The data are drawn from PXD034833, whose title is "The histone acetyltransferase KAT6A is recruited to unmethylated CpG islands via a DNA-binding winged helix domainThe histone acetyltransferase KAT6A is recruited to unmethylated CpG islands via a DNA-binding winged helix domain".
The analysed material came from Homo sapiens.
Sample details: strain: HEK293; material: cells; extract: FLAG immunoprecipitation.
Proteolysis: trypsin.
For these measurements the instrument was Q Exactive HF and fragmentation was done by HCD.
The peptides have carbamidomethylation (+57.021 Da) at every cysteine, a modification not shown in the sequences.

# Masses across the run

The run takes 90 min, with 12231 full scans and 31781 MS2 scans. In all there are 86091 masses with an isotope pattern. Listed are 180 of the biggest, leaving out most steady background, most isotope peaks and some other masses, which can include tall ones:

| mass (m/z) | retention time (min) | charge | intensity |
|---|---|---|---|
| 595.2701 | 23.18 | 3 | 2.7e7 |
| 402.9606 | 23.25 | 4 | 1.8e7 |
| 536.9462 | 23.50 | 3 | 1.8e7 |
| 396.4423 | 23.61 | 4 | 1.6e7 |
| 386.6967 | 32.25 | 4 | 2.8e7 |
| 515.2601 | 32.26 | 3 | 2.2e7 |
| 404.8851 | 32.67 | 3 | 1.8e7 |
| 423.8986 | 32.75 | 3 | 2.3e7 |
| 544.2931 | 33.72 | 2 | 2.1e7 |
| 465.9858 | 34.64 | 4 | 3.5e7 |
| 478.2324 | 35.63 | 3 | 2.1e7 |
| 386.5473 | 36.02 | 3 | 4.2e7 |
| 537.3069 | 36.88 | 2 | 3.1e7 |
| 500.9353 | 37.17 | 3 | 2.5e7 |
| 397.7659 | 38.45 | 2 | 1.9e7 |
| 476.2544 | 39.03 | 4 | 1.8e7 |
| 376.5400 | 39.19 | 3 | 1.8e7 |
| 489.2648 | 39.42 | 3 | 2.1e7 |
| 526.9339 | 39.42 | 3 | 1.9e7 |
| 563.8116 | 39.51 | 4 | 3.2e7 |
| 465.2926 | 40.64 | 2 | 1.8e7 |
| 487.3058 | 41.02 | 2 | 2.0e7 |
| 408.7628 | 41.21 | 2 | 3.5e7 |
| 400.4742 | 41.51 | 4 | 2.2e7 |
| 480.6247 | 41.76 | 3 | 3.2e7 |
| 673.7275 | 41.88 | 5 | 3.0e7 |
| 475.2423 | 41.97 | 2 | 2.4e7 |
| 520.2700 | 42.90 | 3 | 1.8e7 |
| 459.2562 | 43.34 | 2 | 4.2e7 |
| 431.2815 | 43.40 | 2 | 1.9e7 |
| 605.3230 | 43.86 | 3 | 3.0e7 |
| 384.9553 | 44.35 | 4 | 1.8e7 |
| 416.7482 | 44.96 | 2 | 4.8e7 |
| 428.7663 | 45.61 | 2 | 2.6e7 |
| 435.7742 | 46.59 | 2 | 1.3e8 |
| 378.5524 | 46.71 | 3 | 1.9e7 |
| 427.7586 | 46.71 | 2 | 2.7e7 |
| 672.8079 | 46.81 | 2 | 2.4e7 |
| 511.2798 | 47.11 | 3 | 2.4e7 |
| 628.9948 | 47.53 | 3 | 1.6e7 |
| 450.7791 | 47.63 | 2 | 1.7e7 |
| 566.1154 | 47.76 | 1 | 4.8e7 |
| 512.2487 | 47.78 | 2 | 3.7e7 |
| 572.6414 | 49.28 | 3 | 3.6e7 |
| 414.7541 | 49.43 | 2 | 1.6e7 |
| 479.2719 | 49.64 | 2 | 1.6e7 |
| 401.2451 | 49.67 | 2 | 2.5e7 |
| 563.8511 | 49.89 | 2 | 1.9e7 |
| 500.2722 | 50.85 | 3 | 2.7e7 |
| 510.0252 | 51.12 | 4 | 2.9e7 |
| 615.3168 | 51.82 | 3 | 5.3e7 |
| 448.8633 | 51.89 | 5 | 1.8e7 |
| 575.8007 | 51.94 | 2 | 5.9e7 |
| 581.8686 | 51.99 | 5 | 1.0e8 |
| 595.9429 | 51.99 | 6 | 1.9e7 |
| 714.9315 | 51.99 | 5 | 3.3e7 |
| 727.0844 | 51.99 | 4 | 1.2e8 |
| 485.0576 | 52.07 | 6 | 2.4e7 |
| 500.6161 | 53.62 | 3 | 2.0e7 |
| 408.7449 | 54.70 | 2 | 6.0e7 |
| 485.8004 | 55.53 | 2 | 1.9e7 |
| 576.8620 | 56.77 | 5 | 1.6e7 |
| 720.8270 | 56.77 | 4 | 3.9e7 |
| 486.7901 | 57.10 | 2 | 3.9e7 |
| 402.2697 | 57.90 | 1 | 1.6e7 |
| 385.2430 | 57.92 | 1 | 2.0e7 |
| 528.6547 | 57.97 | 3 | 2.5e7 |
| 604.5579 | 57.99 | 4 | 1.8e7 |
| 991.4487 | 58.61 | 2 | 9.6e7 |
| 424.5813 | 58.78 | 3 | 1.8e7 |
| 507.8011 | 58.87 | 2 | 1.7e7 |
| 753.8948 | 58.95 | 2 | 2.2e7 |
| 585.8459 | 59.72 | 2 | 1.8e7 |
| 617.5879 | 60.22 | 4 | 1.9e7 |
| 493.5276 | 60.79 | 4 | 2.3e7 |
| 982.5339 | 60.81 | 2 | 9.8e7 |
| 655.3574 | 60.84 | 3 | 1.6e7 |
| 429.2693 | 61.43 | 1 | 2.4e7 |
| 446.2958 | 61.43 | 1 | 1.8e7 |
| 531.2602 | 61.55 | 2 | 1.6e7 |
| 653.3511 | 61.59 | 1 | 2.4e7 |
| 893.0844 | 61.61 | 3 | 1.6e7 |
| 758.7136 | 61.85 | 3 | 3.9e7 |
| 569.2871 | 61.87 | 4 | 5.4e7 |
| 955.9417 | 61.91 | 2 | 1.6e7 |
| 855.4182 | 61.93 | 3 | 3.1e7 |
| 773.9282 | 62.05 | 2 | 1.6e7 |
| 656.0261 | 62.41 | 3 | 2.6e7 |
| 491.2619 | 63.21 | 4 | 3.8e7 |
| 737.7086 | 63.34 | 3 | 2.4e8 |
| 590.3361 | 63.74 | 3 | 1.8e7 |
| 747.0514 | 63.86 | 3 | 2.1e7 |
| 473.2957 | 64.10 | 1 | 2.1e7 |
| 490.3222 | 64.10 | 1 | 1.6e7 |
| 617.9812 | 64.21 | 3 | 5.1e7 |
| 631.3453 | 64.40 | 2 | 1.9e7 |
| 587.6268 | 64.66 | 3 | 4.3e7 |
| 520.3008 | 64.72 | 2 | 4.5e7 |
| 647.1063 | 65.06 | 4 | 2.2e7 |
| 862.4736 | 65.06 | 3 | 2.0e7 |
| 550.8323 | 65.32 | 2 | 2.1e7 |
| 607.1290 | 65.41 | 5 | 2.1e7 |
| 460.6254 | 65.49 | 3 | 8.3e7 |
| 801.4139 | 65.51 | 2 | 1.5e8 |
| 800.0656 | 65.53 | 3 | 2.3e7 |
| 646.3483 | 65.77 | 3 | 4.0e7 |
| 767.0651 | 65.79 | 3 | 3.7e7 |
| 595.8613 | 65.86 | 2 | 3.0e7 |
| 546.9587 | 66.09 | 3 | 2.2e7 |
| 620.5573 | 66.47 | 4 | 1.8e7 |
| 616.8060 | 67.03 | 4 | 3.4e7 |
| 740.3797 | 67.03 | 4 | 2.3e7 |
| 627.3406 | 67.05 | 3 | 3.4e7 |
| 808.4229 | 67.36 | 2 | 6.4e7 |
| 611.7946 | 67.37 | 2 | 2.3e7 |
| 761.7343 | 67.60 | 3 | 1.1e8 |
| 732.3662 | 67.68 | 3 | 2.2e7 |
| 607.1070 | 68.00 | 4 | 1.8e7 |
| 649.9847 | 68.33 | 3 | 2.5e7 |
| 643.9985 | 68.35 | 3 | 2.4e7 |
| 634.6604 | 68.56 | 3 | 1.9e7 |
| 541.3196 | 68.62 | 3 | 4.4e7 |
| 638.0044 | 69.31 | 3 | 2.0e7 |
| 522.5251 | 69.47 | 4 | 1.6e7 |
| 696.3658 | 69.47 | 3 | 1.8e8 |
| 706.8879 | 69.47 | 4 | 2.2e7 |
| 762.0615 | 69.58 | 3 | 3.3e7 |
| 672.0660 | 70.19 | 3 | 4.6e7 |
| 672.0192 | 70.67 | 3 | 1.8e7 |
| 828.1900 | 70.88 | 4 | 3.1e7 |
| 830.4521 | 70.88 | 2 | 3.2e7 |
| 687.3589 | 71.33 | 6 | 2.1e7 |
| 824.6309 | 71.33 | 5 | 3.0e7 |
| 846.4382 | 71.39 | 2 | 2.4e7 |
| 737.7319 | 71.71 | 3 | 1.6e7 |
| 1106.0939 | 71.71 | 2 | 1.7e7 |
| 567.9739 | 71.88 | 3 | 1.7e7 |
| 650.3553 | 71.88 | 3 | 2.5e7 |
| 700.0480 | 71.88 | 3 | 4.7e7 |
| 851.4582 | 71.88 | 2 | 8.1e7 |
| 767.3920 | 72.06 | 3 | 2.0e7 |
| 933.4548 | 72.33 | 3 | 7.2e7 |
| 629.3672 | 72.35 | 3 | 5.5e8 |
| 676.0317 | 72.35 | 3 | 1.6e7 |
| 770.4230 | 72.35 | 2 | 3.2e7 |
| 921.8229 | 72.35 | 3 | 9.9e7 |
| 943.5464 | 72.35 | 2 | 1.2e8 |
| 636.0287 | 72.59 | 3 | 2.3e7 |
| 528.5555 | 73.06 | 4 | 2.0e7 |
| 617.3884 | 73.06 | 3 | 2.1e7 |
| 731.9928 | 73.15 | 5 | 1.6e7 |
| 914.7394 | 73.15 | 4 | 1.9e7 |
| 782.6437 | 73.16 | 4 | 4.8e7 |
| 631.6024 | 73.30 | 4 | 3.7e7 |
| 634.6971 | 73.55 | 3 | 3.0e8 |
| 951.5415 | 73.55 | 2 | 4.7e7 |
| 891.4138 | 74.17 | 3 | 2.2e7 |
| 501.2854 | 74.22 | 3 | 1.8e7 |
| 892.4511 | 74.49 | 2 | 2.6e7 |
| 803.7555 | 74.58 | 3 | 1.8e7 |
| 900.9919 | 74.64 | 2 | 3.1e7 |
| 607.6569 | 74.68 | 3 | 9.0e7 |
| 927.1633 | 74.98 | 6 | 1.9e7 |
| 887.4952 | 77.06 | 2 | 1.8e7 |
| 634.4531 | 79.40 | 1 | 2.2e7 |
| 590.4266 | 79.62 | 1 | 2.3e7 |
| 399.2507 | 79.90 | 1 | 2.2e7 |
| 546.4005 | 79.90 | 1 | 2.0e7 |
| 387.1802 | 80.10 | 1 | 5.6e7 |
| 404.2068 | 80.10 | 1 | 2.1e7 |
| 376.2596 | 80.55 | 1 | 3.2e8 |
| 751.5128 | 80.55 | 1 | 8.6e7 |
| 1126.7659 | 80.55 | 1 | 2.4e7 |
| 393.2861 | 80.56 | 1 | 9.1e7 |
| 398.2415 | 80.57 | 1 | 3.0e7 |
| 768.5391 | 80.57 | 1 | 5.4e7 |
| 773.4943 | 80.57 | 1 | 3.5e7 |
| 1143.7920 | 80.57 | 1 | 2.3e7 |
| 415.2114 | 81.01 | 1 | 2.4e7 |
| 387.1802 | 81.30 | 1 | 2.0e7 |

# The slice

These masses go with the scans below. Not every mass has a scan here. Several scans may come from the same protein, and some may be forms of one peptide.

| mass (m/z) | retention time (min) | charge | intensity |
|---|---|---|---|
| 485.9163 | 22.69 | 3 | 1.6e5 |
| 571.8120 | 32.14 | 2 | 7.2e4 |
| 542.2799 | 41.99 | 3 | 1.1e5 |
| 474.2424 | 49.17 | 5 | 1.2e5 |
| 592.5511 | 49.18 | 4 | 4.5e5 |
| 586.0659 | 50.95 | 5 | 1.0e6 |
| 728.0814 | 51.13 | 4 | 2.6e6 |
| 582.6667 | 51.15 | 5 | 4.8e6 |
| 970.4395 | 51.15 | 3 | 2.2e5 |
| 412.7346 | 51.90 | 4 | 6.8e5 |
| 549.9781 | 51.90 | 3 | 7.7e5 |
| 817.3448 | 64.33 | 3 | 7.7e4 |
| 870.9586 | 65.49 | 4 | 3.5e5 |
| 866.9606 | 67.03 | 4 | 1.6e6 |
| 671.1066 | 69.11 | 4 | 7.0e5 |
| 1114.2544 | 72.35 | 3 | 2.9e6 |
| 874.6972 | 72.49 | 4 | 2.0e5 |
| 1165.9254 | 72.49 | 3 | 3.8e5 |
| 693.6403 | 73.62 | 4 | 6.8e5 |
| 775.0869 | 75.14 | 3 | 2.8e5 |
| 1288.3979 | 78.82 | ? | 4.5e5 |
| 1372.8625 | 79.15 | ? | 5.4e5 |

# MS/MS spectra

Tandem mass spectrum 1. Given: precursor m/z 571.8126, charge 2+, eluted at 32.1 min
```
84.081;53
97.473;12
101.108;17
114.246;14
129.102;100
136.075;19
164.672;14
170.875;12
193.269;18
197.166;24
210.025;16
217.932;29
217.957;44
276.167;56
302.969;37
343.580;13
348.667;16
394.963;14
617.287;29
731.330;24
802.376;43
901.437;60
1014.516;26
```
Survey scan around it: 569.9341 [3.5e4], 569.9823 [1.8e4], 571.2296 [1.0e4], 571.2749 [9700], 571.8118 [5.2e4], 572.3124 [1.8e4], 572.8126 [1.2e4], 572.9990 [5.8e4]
ID: KIVANPEDTR
Probability: 0.99
Competing matches: nothing close
Assigned peaks: 84.081 -> Imm-K-NH3; 101.108 -> a1; 276.167 -> y2; 617.287 -> y5; 731.330 -> y6; 802.376 -> y7; 901.437 -> y8; 1014.516 -> y9

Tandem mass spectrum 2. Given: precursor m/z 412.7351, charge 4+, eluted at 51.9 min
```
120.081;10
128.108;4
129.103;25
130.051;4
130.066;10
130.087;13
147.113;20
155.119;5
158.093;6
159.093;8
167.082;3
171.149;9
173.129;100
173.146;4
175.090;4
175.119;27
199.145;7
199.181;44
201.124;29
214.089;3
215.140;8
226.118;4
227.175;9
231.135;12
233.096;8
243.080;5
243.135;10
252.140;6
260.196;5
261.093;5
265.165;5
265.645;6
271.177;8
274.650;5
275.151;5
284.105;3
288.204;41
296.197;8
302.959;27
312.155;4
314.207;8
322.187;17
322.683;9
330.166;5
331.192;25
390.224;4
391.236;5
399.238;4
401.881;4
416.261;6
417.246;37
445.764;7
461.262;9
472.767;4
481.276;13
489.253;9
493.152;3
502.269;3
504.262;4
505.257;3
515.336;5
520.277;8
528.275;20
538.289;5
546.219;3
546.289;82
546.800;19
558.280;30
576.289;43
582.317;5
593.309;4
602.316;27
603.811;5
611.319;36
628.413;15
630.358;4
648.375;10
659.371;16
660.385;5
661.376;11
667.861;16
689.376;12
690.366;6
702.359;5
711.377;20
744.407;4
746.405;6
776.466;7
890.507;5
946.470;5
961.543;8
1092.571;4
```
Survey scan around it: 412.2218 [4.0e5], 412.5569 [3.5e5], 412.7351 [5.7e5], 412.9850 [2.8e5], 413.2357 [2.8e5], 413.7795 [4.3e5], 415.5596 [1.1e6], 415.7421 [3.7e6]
ID: LLSLEMANKKEMLK
Probability: 0.99
Competing matches: nothing close
Assigned peaks: 129.103 -> y1-H2O; 130.087 -> y1-NH3; 147.113 -> y1; 199.181 -> a2; 227.175 -> b2; 260.196 -> y2; 296.197 -> b3-H2O; 312.155 -> internal SLE-H2O; 314.207 -> b3; 330.166 -> internal SLE; 391.236 -> y3; 445.764 -> y7²⁺; 472.767 -> y8-NH3²⁺; 481.276 -> y8²⁺; 502.269 -> y4-H2O; 520.277 -> y4; 538.289 -> y9-NH3²⁺; 546.800 -> y9²⁺; 602.316 -> y10-H2O²⁺; 611.319 -> y10²⁺; 630.358 -> y5-H2O; 648.375 -> y5; 667.861 -> y11²⁺; 702.359 -> y12-H2O²⁺; 711.377 -> y12²⁺; 776.466 -> y6; 890.507 -> y7; 961.543 -> y8; 1092.571 -> y9
Likely also present: AGRGFSLEELR (3+, m/z 412.22): 175.119 -> y1; 288.204 -> y2; 417.246 -> y3; 489.253 -> b5; 546.289 -> y4; 576.289 -> b6; 659.371 -> y5; 689.376 -> b7; 746.405 -> y6

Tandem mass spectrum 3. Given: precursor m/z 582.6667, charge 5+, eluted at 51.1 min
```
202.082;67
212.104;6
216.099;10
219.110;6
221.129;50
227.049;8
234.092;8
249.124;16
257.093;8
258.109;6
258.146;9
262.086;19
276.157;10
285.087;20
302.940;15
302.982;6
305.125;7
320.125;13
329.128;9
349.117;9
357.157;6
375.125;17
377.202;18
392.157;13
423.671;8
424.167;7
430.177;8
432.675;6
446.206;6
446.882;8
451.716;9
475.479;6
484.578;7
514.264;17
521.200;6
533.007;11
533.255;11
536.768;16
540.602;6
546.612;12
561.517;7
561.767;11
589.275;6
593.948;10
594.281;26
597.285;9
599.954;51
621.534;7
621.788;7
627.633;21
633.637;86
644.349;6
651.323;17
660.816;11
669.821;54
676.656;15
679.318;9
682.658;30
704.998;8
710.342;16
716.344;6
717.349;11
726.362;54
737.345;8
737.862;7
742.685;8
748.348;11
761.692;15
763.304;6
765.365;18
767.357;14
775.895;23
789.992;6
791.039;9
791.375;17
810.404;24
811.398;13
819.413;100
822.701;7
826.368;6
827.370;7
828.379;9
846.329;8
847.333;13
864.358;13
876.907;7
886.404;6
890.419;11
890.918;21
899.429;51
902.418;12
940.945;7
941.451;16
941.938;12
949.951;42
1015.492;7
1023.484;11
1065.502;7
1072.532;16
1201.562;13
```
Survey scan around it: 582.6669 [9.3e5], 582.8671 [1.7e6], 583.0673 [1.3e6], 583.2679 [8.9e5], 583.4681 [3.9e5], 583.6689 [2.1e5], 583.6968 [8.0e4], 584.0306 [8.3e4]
ID: SNW[Trp->Kynurenin]EAGNTFTCSVLHEGLHNHHTEK
Probability: 0.90
Competing matches: nothing close
Assigned peaks: 202.082 -> b2; 216.099 -> internal NT; 234.092 -> internal TC-CO; 249.124 -> y4-NH3²⁺; 258.109 -> internal EAG; 258.146 -> y2-H2O; 262.086 -> internal TC; 276.157 -> y2; 305.125 -> internal NW[Trp->Kynurenin]; 320.125 -> internal W[Trp->Kynurenin]E; 349.117 -> internal TCS; 377.202 -> y3; 392.157 -> b3; 446.882 -> y11³⁺; 451.716 -> y7²⁺; 484.578 -> y12³⁺; 514.264 -> y4; 521.200 -> b4; 536.768 -> y9²⁺; 546.612 -> y14³⁺; 599.954 -> y15³⁺; 633.637 -> y16³⁺; 651.323 -> y5; 660.816 -> y11-H2O²⁺; 669.821 -> y11²⁺; 682.658 -> y17³⁺; 716.344 -> y18³⁺; 717.349 -> y12-H2O²⁺; 726.362 -> y12²⁺; 763.304 -> b7; 765.365 -> y6; 775.895 -> y13²⁺; 810.404 -> y14-H2O²⁺; 819.413 -> y14²⁺; 864.358 -> b8; 890.419 -> y15-H2O²⁺; 890.918 -> y15-NH3²⁺; 899.429 -> y15²⁺; 902.418 -> y7; 940.945 -> y16-H2O²⁺; 949.951 -> y16²⁺; 1023.484 -> y17²⁺; 1065.502 -> y18-NH3²⁺; 1072.532 -> y9; 1201.562 -> y10

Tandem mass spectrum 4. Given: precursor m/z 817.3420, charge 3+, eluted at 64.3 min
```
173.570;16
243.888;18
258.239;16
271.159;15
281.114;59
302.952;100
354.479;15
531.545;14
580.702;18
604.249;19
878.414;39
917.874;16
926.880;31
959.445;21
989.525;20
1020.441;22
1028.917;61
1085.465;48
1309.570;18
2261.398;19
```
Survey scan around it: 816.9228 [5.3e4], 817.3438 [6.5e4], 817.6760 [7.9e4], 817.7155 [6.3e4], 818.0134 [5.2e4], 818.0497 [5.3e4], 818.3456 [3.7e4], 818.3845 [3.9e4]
ID: KDEKKEESEESDDDMGFGLFD
Probability: 0.60
Competing matches: anything else (0.40)
Assigned peaks: 281.114 -> y2; 917.874 -> b16-H2O²⁺; 926.880 -> b16²⁺; 1028.917 -> b18²⁺; 1085.465 -> b19²⁺

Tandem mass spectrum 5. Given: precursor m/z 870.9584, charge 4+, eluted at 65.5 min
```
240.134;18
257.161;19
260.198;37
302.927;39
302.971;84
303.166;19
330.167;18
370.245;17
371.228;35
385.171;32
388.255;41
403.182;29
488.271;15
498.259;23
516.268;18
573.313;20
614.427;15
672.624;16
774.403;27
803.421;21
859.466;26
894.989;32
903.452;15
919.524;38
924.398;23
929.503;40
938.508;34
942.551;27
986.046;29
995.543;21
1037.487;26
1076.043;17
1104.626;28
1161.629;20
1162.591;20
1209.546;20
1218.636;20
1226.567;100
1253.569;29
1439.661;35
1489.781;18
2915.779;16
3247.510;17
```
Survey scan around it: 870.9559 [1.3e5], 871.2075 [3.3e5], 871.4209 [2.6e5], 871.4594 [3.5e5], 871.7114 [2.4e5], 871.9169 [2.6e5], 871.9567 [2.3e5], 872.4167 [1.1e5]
ID: IVGHLTHALKQGEYGLASICNGGGGASAM[Oxidation]LIQKL
Probability: 0.90
Competing matches: nothing close
Assigned peaks: 260.198 -> y2; 370.245 -> y3-H2O; 371.228 -> y3-NH3; 388.255 -> y3; 573.313 -> b16³⁺; 614.427 -> y5; 803.421 -> y16²⁺; 859.466 -> b16²⁺; 894.989 -> b17²⁺; 919.524 -> y8; 929.503 -> b18-H2O²⁺; 938.508 -> b18²⁺; 942.551 -> b9; 986.046 -> b19-H2O²⁺; 1104.626 -> y11; 1161.629 -> y12; 1218.636 -> y13

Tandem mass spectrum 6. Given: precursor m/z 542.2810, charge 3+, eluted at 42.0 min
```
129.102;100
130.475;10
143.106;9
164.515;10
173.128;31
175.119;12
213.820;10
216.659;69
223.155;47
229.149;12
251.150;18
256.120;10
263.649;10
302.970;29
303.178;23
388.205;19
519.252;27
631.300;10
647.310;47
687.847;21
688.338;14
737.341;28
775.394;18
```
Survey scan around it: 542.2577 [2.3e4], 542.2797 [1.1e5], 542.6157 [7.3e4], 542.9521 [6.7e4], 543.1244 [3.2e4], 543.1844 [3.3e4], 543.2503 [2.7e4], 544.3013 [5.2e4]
ID: HIIEDEIKQSEQR
Probability: 0.99
Competing matches: nothing close
Assigned peaks: 175.119 -> y1; 223.155 -> a2; 251.150 -> b2; 303.178 -> y2; 388.205 -> y6²⁺; 519.252 -> y4; 631.300 -> y10²⁺; 647.310 -> y5; 687.847 -> y11²⁺; 737.341 -> b6; 775.394 -> y6

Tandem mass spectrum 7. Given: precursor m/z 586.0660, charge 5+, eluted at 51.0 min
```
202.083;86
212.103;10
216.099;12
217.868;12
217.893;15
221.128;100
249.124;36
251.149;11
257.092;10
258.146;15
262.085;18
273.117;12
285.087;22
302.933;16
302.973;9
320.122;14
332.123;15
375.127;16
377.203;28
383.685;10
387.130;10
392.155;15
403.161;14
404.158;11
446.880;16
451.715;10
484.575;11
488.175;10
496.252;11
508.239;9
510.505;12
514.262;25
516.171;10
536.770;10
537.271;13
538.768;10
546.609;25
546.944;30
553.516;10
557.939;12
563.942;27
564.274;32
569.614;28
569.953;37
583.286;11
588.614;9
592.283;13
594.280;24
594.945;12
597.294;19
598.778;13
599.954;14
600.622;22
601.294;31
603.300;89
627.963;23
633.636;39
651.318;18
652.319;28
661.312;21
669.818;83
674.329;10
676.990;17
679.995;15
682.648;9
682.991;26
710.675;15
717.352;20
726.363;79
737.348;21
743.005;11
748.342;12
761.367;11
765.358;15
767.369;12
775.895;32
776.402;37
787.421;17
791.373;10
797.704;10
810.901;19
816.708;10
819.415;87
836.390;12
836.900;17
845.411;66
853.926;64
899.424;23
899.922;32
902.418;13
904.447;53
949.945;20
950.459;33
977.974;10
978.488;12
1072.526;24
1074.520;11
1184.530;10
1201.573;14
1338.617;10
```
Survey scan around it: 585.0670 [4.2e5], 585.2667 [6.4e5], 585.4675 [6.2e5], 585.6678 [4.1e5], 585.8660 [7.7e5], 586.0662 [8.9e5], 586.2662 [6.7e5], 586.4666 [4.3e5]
ID: unidentified

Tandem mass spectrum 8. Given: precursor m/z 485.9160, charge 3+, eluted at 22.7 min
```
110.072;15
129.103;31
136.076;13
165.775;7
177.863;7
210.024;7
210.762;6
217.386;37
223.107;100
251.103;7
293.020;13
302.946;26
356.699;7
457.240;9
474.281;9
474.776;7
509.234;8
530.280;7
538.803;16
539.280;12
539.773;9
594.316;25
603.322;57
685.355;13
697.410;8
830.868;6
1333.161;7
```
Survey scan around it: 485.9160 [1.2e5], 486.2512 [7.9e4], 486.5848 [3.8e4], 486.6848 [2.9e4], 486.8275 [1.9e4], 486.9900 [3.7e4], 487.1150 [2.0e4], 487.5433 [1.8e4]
ID: SYEEHLEKHRK
Probability: 0.90
Competing matches: nothing close
Assigned peaks: 110.072 -> Imm-H; 129.103 -> y1-H2O; 136.076 -> Imm-Y; 223.107 -> a2; 251.103 -> b2; 474.281 -> y7²⁺; 509.234 -> internal EEHL; 538.803 -> y8²⁺; 594.316 -> y9-H2O²⁺; 603.322 -> y9²⁺; 697.410 -> y5

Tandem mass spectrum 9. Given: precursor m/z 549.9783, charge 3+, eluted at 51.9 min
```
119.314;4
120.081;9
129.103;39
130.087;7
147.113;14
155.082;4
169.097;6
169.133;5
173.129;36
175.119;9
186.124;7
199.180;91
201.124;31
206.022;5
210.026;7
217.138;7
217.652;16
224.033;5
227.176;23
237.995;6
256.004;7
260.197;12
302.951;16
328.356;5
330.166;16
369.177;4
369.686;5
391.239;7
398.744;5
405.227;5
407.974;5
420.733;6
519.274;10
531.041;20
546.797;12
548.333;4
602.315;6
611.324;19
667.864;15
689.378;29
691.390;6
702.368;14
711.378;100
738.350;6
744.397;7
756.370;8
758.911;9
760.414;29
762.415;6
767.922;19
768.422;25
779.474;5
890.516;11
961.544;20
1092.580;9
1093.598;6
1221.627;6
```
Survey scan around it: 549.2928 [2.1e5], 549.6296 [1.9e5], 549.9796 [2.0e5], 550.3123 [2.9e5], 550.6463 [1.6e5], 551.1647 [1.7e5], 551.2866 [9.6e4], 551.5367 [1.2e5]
Same neutral mass as scan 2, at another charge and at about the same time. The peaks in common include scan 2's y3, y7, y8, y9, y9²⁺, y10²⁺, y11²⁺ and y12²⁺.
ID: LLSLEMANKKEMLK
Probability: 0.99
Competing matches: nothing close
Assigned peaks: 129.103 -> y1-H2O; 130.087 -> y1-NH3; 147.113 -> y1; 173.129 -> internal LS-CO; 199.180 -> a2; 201.124 -> internal LS; 227.176 -> b2; 260.197 -> y2; 330.166 -> internal SLE; 391.239 -> y3; 546.797 -> y9²⁺; 602.315 -> y10-H2O²⁺; 611.324 -> y10²⁺; 667.864 -> y11²⁺; 702.368 -> y12-H2O²⁺; 711.378 -> y12²⁺; 758.911 -> y13-H2O²⁺; 767.922 -> y13²⁺; 768.422 -> y13²⁺ iso1; 890.516 -> y7; 961.544 -> y8; 1092.580 -> y9; 1221.627 -> y10

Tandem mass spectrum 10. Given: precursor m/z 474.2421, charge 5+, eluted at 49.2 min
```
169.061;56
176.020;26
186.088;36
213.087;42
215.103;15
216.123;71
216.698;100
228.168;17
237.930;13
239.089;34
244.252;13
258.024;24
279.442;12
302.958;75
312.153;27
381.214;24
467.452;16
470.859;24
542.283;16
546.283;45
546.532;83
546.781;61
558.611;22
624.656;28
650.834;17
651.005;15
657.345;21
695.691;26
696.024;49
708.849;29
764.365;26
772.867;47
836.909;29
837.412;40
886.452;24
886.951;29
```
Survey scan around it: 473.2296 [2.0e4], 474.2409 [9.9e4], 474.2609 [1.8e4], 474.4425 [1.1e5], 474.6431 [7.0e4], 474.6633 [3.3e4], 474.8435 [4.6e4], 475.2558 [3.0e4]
ID: GQPDVVVKEDEEYKRVDFSK
Probability: 0.99
Competing matches: nothing close
Assigned peaks: 169.061 -> b2-NH3; 186.088 -> b2; 381.214 -> y3; 624.656 -> b16³⁺; 650.834 -> y10²⁺; 657.345 -> y16³⁺; 695.691 -> y17³⁺; 696.024 -> y17³⁺ iso1; 764.365 -> y12-NH3²⁺; 772.867 -> y12²⁺; 836.909 -> y13²⁺; 837.412 -> y13²⁺ iso1; 886.452 -> y14²⁺; 886.951 -> b15²⁺

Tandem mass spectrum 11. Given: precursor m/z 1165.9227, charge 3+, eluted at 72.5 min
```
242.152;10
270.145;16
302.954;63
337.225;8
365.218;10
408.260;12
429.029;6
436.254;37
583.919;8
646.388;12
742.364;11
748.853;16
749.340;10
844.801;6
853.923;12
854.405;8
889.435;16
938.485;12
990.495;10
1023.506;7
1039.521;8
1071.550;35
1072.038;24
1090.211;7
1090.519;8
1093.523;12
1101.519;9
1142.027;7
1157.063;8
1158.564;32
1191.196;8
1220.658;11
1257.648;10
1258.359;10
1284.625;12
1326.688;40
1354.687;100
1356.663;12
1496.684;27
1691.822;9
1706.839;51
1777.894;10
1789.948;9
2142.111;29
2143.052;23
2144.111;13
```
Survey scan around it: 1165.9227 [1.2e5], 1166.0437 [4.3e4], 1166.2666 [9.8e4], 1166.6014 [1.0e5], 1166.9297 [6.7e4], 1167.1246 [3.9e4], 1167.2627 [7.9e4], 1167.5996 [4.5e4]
ID: [Acetyl]-AGVFPYRGPGNPVPGPLAPLPDYMSEEKLQEK
Probability: 0.90
Competing matches: nothing close
Assigned peaks: 242.152 -> a3; 270.145 -> b3; 365.218 -> internal PGPL; 436.254 -> internal PGPLA; 748.853 -> y12²⁺; 853.923 -> y14²⁺; 889.435 -> y15²⁺; 990.495 -> y8; 1071.550 -> y19²⁺; 1158.564 -> b11; 1284.625 -> y10; 1354.687 -> b13; 1496.684 -> y12; 1706.839 -> y14; 1777.894 -> y15; 1789.948 -> b18; 2142.111 -> y19

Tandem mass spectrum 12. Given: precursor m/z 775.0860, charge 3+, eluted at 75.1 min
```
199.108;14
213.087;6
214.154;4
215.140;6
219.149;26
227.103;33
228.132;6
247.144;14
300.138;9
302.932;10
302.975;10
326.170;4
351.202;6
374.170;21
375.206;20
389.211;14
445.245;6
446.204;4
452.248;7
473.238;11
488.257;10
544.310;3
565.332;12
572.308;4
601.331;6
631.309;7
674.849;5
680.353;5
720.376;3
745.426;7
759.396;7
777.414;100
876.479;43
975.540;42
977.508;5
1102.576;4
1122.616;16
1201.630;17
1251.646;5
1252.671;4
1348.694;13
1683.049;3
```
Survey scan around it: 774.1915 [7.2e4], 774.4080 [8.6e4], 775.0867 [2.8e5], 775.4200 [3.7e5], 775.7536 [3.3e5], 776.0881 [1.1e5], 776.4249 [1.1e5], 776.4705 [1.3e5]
ID: FVQIKEMVPEFVVPDLTGFK
Probability: 0.99
Competing matches: nothing close
Assigned peaks: 199.108 -> internal PE-CO; 213.087 -> internal PD; 215.140 -> internal LT; 219.149 -> a2; 227.103 -> internal PE; 228.132 -> internal VQ; 247.144 -> b2; 326.170 -> internal VPE; 351.202 -> y3; 374.170 -> internal PEF; 375.206 -> b3; 389.211 -> y7²⁺; 452.248 -> y4; 473.238 -> internal VPEF; 488.257 -> internal KEMV; 565.332 -> y5; 572.308 -> internal PEFVV; 631.309 -> internal PDLTGF; 674.849 -> b11²⁺; 680.353 -> y6; 745.426 -> b6; 759.396 -> y7-H2O; 777.414 -> y7; 876.479 -> b7; 975.540 -> b8; 1122.616 -> y10; 1201.630 -> b10; 1251.646 -> y11; 1348.694 -> b11

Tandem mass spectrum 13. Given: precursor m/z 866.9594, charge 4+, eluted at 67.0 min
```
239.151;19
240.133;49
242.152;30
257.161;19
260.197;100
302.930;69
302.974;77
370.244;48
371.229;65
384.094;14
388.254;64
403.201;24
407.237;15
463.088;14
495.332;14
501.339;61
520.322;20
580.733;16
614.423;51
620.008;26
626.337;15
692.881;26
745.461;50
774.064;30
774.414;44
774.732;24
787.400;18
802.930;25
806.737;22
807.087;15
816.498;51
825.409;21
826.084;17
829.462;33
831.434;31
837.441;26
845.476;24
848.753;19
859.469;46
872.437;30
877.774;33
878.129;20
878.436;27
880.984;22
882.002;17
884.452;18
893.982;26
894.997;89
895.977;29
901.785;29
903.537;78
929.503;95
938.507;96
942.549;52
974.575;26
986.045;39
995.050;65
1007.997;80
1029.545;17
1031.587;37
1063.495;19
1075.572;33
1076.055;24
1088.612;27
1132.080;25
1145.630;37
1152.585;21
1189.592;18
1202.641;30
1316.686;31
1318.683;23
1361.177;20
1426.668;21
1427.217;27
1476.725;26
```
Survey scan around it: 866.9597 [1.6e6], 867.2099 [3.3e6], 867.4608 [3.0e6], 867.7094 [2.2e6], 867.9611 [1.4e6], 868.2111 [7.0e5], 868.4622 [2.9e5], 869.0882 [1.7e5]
Against scan 5, the neutral mass is about 16.00 Da lighter. Recurring here: that scan's b9, b16²⁺, b17²⁺, b18²⁺, y2, y3 and y5. Moved by the same mass: that scan's y8 to 903.537, y11 to 1088.612, y12 to 1145.630, y13 to 1202.641.
ID: IVGHLTHALKQGEYGLASICNGGGGASAMLIQKL
Probability: 0.99
Competing matches: nothing close
Assigned peaks: 257.161 -> internal KQ; 260.197 -> y2; 370.244 -> y3-H2O; 371.229 -> y3-NH3; 388.254 -> y3; 403.201 -> internal SAML; 407.237 -> b4; 501.339 -> y4; 520.322 -> b5; 614.423 -> y5; 692.881 -> b13²⁺; 745.461 -> y6; 774.064 -> b22³⁺; 774.414 -> b14²⁺; 802.930 -> b15²⁺; 816.498 -> y7; 829.462 -> b8; 859.469 -> b16²⁺; 894.997 -> b17²⁺; 903.537 -> y8; 929.503 -> b18-H2O²⁺; 938.507 -> b18²⁺; 942.549 -> b9; 974.575 -> y9; 986.045 -> b19-H2O²⁺; 995.050 -> b19²⁺; 1031.587 -> y10; 1088.612 -> y11; 1132.080 -> b21²⁺; 1145.630 -> y12; 1189.592 -> y24-NH3²⁺; 1202.641 -> y13; 1316.686 -> y14; 1318.683 -> y26²⁺; 1476.725 -> y15

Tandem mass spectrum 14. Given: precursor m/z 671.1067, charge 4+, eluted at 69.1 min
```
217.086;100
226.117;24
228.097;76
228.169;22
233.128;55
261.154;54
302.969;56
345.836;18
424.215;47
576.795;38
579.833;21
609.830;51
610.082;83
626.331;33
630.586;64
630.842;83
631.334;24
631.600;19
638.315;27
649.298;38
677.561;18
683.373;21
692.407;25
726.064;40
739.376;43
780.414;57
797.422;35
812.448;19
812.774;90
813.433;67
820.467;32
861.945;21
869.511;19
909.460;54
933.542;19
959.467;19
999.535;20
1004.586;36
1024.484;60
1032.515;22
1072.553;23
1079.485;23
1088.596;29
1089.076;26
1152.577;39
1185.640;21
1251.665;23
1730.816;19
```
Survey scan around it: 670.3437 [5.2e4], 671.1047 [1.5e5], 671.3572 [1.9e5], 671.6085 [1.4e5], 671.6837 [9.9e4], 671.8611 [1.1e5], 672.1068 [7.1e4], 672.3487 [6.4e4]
ID: GSTPYGGVKLEDLIVKDGLTDVYNK
Probability: 0.90
Competing matches: nothing close
Assigned peaks: 228.097 -> b3-H2O; 228.169 -> internal VK; 261.154 -> y2; 424.215 -> y3; 576.795 -> y10²⁺; 609.830 -> y22⁴⁺; 610.082 -> y22⁴⁺ iso1; 626.331 -> y11²⁺; 638.315 -> y5; 726.064 -> y20³⁺; 739.376 -> y6; 780.414 -> y21³⁺; 812.774 -> y22³⁺; 820.467 -> b16-H2O²⁺; 909.460 -> y8; 1024.484 -> y9; 1088.596 -> y20²⁺; 1152.577 -> y10; 1251.665 -> y11

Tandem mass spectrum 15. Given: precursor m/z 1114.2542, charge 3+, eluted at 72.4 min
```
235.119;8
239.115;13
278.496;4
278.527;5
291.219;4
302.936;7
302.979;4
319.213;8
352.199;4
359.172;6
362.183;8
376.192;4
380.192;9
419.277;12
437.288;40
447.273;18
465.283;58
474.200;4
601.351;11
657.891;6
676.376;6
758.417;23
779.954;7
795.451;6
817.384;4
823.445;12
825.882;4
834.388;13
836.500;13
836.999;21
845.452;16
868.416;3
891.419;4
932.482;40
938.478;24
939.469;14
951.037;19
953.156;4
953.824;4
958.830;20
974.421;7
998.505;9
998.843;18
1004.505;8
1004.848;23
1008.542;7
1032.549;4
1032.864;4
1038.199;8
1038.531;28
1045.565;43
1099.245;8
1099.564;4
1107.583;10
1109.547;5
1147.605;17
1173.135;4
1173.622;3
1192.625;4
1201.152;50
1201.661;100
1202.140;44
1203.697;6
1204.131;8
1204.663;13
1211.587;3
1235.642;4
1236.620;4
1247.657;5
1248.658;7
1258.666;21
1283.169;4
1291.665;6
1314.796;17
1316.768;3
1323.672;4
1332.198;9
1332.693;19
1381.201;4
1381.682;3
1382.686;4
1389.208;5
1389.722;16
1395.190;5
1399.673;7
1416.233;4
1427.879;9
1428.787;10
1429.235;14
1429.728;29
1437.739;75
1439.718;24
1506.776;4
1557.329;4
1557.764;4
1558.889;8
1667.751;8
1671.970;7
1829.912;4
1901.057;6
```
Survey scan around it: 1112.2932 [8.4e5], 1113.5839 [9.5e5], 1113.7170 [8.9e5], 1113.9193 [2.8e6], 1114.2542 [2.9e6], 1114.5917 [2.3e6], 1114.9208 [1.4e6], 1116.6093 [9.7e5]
ID: GIGLGNYHPATENPGTSSKRGLQISTTAAQIAK at M+2
Probability: 0.40
Competing matches: GIGLGN[Deamidated]YHPATENPGTSSKRGLQISTTAAQIAK at M+1 (0.15); anything else (0.45)
Either deamidation, or the instrument picked a heavier isotope.
Assigned peaks (best match): 836.999 -> y16²⁺; 868.416 -> b18-H2O²⁺; 951.037 -> y19-NH3²⁺; 1107.583 -> parent-H2O³⁺; 1332.693 -> y26²⁺; 1901.057 -> y19-NH3

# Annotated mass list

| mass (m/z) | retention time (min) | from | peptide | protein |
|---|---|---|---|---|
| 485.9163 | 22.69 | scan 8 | SYEEHLEKHRK | MRPS15 |
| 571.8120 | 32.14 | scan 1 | KIVANPEDTR | MRPS15 |
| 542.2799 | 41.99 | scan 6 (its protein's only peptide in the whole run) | HIIEDEIKQSEQR | APC (rests on one peptide) |
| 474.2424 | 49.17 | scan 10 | GQPDVVVKEDEEYKRVDFSK | ACAT1 |
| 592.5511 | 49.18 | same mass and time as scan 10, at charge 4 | GQPDVVVKEDEEYKRVDFSK | ACAT1 |
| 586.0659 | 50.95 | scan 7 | unassigned | - |
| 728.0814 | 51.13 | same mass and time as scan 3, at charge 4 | SNW[Trp->Kynurenin]EAGNTFTCSVLHEGLHNHHTEK | - |
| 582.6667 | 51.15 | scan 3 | SNW[Trp->Kynurenin]EAGNTFTCSVLHEGLHNHHTEK | - |
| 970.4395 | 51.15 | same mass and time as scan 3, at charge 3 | SNW[Trp->Kynurenin]EAGNTFTCSVLHEGLHNHHTEK | - |
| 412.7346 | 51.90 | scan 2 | LLSLEMANKKEMLK | MRPS15 |
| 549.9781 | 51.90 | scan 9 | LLSLEMANKKEMLK | MRPS15 |
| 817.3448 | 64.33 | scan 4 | KDEKKEESEESDDDMGFGLFD (uncertain) | RPLP2, if the peptide is right |
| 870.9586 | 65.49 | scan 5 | IVGHLTHALKQGEYGLASICNGGGGASAM[Oxidation]LIQKL | ACAT1 |
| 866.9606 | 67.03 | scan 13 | IVGHLTHALKQGEYGLASICNGGGGASAMLIQKL | ACAT1 |
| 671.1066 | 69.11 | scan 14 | GSTPYGGVKLEDLIVKDGLTDVYNK | ACAT1 |
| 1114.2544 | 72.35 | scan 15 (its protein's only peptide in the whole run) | GIGLGNYHPATENPGTSSKRGLQISTTAAQIAK at M+2 (only a guess) | APC, if the peptide is right (rests on one peptide) |
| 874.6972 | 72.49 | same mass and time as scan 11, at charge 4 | [Acetyl]-AGVFPYRGPGNPVPGPLAPLPDYMSEEKLQEK | PRPF8 |
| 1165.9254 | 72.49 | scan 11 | [Acetyl]-AGVFPYRGPGNPVPGPLAPLPDYMSEEKLQEK | PRPF8 |
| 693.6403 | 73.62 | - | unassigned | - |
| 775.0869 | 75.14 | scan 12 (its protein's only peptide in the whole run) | FVQIKEMVPEFVVPDLTGFK | MRPL41 (rests on one peptide) |
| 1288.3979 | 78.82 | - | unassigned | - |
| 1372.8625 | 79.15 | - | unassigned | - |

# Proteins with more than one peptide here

- Scans 1, 2, 8 and 9: 3 peptides of Small ribosomal subunit protein uS15m (MRPS15, P82914). These scans cover residues 92-105, 114-123 and 138-148 of its 257 residues.
- Scans 5, 10, 13 and 14: 3 peptides of Acetyl-CoA acetyltransferase, mitochondrial (ACAT1, P24752). These scans cover residues 166-190, 244-263 and 394-427 of its 427 residues.